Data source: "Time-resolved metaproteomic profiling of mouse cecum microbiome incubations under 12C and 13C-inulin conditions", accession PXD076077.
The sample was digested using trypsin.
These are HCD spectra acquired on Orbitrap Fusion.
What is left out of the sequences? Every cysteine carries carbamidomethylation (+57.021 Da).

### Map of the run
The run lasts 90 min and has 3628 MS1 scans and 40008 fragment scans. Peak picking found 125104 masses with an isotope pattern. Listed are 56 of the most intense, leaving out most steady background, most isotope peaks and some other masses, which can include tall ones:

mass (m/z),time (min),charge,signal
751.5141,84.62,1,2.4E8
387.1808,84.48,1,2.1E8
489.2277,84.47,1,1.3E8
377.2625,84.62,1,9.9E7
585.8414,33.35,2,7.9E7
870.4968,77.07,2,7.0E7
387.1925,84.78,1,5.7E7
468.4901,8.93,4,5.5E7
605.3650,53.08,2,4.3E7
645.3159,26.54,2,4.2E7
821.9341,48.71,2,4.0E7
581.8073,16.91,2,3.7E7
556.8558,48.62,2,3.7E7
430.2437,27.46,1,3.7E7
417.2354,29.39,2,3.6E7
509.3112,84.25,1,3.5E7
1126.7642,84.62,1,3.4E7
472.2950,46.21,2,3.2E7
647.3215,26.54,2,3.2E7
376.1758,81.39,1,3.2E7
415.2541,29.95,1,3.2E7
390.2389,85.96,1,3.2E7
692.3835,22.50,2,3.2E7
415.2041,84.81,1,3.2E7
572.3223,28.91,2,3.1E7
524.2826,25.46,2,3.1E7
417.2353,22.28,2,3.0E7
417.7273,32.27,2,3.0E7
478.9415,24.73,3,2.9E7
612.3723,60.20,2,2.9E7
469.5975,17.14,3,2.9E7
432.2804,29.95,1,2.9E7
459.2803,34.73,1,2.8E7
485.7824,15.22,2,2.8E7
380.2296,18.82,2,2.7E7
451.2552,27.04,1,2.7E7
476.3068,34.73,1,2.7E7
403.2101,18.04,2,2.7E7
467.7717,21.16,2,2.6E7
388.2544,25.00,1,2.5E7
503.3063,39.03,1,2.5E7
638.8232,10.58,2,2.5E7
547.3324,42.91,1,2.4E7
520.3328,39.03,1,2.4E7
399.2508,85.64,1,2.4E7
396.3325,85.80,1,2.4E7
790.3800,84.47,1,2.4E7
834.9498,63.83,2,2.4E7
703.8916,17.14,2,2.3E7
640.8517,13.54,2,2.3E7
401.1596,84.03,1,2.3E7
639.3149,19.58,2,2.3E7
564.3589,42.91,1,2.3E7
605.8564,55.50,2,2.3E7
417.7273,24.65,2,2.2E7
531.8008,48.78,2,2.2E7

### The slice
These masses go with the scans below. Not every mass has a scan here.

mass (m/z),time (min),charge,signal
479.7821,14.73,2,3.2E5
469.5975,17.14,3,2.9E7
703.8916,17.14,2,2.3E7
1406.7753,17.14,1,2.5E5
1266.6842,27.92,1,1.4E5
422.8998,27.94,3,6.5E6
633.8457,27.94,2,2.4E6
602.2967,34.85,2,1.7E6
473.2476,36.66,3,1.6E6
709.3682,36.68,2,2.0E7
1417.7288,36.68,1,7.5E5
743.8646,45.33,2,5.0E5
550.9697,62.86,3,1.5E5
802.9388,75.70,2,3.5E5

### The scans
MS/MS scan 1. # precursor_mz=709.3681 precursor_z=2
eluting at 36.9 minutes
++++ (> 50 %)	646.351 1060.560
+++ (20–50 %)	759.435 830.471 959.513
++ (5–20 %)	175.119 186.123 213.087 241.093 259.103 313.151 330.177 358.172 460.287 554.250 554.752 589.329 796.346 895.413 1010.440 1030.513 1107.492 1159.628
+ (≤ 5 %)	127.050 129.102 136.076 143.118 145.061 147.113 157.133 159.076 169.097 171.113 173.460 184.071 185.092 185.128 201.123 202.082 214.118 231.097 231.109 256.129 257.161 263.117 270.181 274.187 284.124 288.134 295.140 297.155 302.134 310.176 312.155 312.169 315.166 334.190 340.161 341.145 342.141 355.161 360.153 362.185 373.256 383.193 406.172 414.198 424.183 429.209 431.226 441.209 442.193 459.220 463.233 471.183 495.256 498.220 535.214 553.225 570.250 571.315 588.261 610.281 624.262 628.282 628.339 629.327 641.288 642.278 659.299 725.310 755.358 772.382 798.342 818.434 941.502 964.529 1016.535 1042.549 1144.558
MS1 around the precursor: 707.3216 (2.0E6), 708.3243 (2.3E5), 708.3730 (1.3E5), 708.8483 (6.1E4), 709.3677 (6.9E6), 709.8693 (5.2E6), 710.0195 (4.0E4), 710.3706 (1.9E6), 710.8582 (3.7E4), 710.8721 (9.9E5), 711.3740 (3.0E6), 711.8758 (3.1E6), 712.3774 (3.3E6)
Peak assignments: 1060.560 [y10], 646.351 [y6], 830.471 [y8], 959.513 [y9], 759.435 [y7], 330.177 [a4], 259.103 [b3], 460.287 [y4], 175.119 [y1], 213.087 [int(TE-18)], 358.172 [b4], 1159.628 [y11], 186.123 [int(NV-28)], 589.329 [y5], 241.093 [b3-18], 459.220 [b5], 659.299 [b7], 214.118 [int(NV)], 231.109 [a3], 274.187 [y2], 941.502 [y9-18], 570.250 [b6-18], 302.134 [int(TEA)], 1042.549 [y10-18], 442.193 [b5-17], 641.288 [b7-18], 373.256 [y3], 201.123 [int(VT)], 257.161 [y2-17], 143.118 [int(IG-28)], 231.097 [int(TE)], 441.209 [b5-18], 642.278 [b7-17], 171.113 [int(IG)], 315.166 [int(NVT)], 588.261 [b6], 145.061 [b2], 157.133 [int(AI-28)], 431.226 [a5], 284.124 [int(TEA-18)], 185.128 [int(AI)], 202.082 [int(SN)], 340.161 [b4-18], 297.155 [int(NVT-18)], 629.327 [y6-17], 628.339 [y6-18], 184.071 [int(SN-18)], 755.358 [b8-17], 571.315 [y5-18], 772.382 [b8], 127.050 [b2-18], 341.145 [b4-17]
First choice: GSNVTEAIGESVVR 0.99

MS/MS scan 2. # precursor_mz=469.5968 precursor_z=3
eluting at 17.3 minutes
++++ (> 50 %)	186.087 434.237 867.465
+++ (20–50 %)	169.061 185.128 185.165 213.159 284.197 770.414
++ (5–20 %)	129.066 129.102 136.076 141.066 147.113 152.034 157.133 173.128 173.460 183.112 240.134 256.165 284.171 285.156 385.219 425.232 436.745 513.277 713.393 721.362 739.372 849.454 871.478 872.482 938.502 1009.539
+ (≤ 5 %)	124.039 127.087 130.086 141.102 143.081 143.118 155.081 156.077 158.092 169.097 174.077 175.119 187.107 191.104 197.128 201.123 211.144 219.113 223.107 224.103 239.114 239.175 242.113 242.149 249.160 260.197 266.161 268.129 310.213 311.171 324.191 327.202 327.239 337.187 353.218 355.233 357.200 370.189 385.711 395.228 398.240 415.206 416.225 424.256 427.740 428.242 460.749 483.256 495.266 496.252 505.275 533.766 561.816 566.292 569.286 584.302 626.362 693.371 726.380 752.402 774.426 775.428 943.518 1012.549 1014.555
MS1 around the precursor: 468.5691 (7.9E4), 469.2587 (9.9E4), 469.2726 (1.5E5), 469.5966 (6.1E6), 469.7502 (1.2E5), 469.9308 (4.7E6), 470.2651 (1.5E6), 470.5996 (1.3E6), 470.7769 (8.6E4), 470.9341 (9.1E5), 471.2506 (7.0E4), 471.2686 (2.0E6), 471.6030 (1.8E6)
Peak assignments: 434.237 [y8^2], 186.087 [b2], 867.465 [y8], 169.061 [b2-17], 284.197 [int(VLA)], 185.165 [int(VL-28)], 185.128 [int(LA)], 770.414 [y7], 213.159 [int(VL)], 285.156 [b3], 425.232 [y8-18^2], 157.133 [int(LA-28)], 1009.539 [y10], 938.502 [y9], 240.134 [int(AAP)], 256.165 [int(LAA)], 147.113 [y1], 713.393 [y6], 385.219 [y3], 513.277 [y4], 129.102 [y1-18], 284.171 [y2], 849.454 [y8-18], 183.112 [int(SI-18)], 173.128 [int(SI-28)], 626.362 [y5], 155.081 [int(PG)], 268.129 [b3-17], 242.113 [int(PGS)], 130.086 [y1-17], 266.161 [y2-18], 355.233 [int(VLAA)], 141.102 [int(AP-28)], 505.275 [y10^2], 353.218 [int(LAAP)], 158.092 [a2], 752.402 [y7-18], 483.256 [int(PGSIQ)], 385.711 [y7^2], 201.123 [int(SI)], 496.252 [y4-17], 169.097 [int(AP)], 239.114 [int(TH)], 460.749 [y9-18^2], 357.200 [y6^2], 495.266 [y4-18], 584.302 [int(PGSIQT)], 398.240 [b4], 242.149 [int(IQ)], 143.081 [int(AA)], 561.816 [y11^2], 127.087 [int(PG-28)], 224.103 [int(PGS-18)]
First choice: GQVLAAPGSIQTHK 0.99

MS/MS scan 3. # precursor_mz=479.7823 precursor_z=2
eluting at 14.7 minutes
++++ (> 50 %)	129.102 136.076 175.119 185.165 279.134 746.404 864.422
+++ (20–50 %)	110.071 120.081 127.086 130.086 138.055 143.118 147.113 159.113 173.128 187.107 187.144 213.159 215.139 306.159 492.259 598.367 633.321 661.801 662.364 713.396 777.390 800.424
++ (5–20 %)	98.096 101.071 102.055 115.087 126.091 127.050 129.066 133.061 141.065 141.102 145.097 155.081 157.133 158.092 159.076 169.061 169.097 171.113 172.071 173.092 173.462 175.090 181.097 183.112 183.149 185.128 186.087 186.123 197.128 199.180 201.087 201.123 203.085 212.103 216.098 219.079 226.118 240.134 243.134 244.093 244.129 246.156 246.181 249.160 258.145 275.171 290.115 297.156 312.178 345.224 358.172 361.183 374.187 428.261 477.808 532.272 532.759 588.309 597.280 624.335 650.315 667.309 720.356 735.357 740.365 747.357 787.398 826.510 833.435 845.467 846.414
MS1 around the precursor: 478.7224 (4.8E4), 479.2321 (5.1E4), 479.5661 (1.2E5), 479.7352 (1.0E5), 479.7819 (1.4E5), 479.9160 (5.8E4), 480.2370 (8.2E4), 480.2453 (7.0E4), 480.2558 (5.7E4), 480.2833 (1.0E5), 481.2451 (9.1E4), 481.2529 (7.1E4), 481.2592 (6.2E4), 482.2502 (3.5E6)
Peak assignments: 129.102 [y1-18], 185.165 [a2], 746.404 [y6], 147.113 [y1], 633.321 [y5], 213.159 [b2], 130.086 [y1-17], 102.055 [E immonium], 275.171 [y2], 258.145 [y2-17], 101.071 [Q immonium], 532.272 [y4], 845.467 [y7]
First choice: LVLTQEQK 0.95

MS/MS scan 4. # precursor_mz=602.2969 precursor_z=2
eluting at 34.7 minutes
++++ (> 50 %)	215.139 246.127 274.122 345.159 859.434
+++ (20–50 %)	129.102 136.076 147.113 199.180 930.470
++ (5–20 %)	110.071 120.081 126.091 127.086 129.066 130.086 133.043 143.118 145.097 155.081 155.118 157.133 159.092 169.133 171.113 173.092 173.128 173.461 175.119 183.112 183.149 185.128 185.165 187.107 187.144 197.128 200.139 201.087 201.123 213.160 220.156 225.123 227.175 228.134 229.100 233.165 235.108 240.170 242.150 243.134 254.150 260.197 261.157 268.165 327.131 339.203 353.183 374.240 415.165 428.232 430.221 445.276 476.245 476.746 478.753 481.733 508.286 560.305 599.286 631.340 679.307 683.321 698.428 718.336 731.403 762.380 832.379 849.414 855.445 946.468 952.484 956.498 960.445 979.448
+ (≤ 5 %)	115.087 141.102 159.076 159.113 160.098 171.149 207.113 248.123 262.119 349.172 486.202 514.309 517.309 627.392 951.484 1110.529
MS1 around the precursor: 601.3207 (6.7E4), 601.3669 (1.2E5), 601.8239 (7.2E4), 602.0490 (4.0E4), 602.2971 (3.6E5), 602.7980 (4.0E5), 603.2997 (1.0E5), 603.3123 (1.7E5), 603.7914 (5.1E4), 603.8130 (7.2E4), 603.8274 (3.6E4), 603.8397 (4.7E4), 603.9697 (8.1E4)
Peak assignments: 246.127 [a2], 859.434 [y8], 274.122 [b2], 345.159 [b3], 930.470 [y9], 129.102 [y1-18], 147.113 [y1], 430.221 [y8^2], 261.157 [y2], 130.086 [y1-17], 445.276 [y4], 762.380 [y7], 133.043 [a1], 631.340 [y6], 415.165 [int(PMAD)], 374.240 [y3], 599.286 [int(PMADAL)], 560.305 [y5], 486.202 [int(PMADA)]
First choice: CLAPMADALNK 0.99

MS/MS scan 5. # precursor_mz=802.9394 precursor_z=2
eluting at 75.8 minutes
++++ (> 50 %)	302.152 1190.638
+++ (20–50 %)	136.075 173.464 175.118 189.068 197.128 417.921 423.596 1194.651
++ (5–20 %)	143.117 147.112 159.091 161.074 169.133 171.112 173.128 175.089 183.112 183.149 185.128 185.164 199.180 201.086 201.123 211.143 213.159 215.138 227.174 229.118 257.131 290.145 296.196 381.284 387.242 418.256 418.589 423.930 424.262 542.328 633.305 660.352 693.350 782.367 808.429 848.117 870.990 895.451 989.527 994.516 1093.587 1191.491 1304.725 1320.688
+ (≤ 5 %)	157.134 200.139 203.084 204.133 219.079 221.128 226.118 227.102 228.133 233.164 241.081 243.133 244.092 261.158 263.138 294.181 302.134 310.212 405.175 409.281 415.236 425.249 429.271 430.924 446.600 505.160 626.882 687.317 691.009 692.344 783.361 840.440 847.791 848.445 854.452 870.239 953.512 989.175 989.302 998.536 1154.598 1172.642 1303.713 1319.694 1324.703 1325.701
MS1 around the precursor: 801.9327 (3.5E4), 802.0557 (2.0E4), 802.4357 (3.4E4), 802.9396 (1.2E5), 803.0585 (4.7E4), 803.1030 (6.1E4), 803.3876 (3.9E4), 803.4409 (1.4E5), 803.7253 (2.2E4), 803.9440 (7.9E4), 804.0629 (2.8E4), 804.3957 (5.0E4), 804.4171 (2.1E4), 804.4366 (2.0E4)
Peak assignments: 1190.638 [y10], 302.152 [b3], 189.068 [b2], 175.118 [y1], 136.075 [Y immonium], 161.074 [a2], 296.196 [int(PVV)], 994.516 [y8], 895.451 [y7], 782.367 [y6], 387.242 [a4], 1093.587 [y9], 290.145 [y2], 1304.725 [y11 13C], 1303.713 [y11], 415.236 [b4], 409.281 [int(IPVV)], 310.212 [int(IPV)]
First choice: GMIIPVVITVYEDR 0.75 / GMLIPVVITVYEDR 0.25
These differ only by I and L, which have the same mass.

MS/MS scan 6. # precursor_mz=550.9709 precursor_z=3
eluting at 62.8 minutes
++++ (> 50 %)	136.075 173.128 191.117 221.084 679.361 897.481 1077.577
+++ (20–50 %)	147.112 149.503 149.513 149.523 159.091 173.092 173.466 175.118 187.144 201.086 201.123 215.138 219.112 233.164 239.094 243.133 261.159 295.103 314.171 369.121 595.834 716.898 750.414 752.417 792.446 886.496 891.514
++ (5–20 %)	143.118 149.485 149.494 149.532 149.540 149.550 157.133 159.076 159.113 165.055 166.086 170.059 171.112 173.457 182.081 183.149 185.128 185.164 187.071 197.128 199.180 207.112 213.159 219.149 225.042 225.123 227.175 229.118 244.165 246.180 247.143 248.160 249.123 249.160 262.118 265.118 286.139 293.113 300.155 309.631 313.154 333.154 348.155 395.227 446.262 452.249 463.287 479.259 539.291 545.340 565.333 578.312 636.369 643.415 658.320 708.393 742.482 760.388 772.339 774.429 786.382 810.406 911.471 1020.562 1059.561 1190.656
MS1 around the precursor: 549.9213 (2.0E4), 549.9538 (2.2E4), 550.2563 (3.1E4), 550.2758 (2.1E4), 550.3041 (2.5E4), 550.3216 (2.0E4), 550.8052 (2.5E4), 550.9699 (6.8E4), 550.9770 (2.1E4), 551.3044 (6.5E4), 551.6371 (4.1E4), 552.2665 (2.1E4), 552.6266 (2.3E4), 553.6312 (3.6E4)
Peak assignments: 191.117 [a2], 1077.577 [y10], 679.361 [y6], 792.446 [y7], 219.112 [b2], 147.112 [y1], 891.514 [y8], 595.834 [y11^2], 752.417 [y14^2], 314.171 [int(AEL)], 716.898 [y13^2], 348.155 [b3], 300.155 [int(LGE)], 578.312 [y5], 1020.562 [y9], 1190.656 [y11], 286.139 [int(GEV)], 539.291 [y10^2], 774.429 [y7-18], 463.287 [y4], 1059.561 [y10-18], 760.388 [b7], 446.262 [y8^2]
First choice: FAELLGEVLTDSTKK 0.98

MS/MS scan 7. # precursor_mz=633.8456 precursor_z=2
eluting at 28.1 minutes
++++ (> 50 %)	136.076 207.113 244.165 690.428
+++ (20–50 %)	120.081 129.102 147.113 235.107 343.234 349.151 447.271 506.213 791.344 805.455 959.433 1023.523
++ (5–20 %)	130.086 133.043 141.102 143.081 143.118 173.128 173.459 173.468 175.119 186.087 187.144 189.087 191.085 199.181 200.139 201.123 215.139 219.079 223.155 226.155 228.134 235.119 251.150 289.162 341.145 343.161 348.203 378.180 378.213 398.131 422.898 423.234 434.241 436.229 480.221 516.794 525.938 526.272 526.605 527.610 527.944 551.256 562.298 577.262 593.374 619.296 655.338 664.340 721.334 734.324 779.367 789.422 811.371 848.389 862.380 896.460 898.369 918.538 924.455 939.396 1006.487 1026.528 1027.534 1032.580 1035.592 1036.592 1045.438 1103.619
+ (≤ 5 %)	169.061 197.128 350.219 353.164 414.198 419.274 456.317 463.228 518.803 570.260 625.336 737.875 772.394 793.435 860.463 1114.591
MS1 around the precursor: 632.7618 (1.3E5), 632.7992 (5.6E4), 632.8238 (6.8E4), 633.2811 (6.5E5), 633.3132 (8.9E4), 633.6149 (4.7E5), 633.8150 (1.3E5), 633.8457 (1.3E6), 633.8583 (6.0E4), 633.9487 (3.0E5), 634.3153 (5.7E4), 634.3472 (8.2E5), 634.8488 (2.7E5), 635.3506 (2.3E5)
Peak assignments: 244.165 [y2], 136.076 [Y immonium], 690.428 [y6], 207.113 [a2], 447.271 [int(PHIV)], 235.107 [b2], 349.151 [b3], 129.102 [y1-18], 1023.523 [b9], 343.234 [y3], 147.113 [y1], 805.455 [y7], 1032.580 [y9], 228.134 [int(NL)], 226.155 [y2-18], 200.139 [int(NL-28)], 235.119 [int(PH)], 348.203 [int(PHI)], 918.538 [y8], 924.455 [b8], 130.086 [y1-17], 251.150 [int(HI)], 577.262 [b5], 516.794 [y9^2], 811.371 [b7], 186.087 [int(AN)], 223.155 [int(HI-28)], 343.161 [int(NLD)], 1103.619 [y10], 593.374 [y5], 896.460 [a8], 197.128 [int(VP)], 414.198 [int(ANLD)], 463.228 [int(LDPH)], 350.219 [int(HIV)], 625.336 [precursor-17^2], 456.317 [y4]
First choice: YANLDPHIVPK 0.99

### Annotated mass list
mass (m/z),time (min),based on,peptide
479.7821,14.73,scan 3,LVLTQEQK
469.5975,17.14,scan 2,GQVLAAPGSIQTHK
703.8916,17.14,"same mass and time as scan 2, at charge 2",GQVLAAPGSIQTHK
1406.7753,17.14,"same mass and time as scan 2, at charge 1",GQVLAAPGSIQTHK
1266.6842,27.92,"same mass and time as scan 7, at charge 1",YANLDPHIVPK
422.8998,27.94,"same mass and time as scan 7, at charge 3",YANLDPHIVPK
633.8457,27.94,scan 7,YANLDPHIVPK
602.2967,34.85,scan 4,CLAPMADALNK
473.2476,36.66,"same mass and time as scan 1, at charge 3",GSNVTEAIGESVVR
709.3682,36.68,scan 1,GSNVTEAIGESVVR
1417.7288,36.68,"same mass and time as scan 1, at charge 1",GSNVTEAIGESVVR
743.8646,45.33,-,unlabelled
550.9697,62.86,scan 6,FAELLGEVLTDSTKK
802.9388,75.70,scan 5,GMIIPVVITVYEDR (I or L uncertain)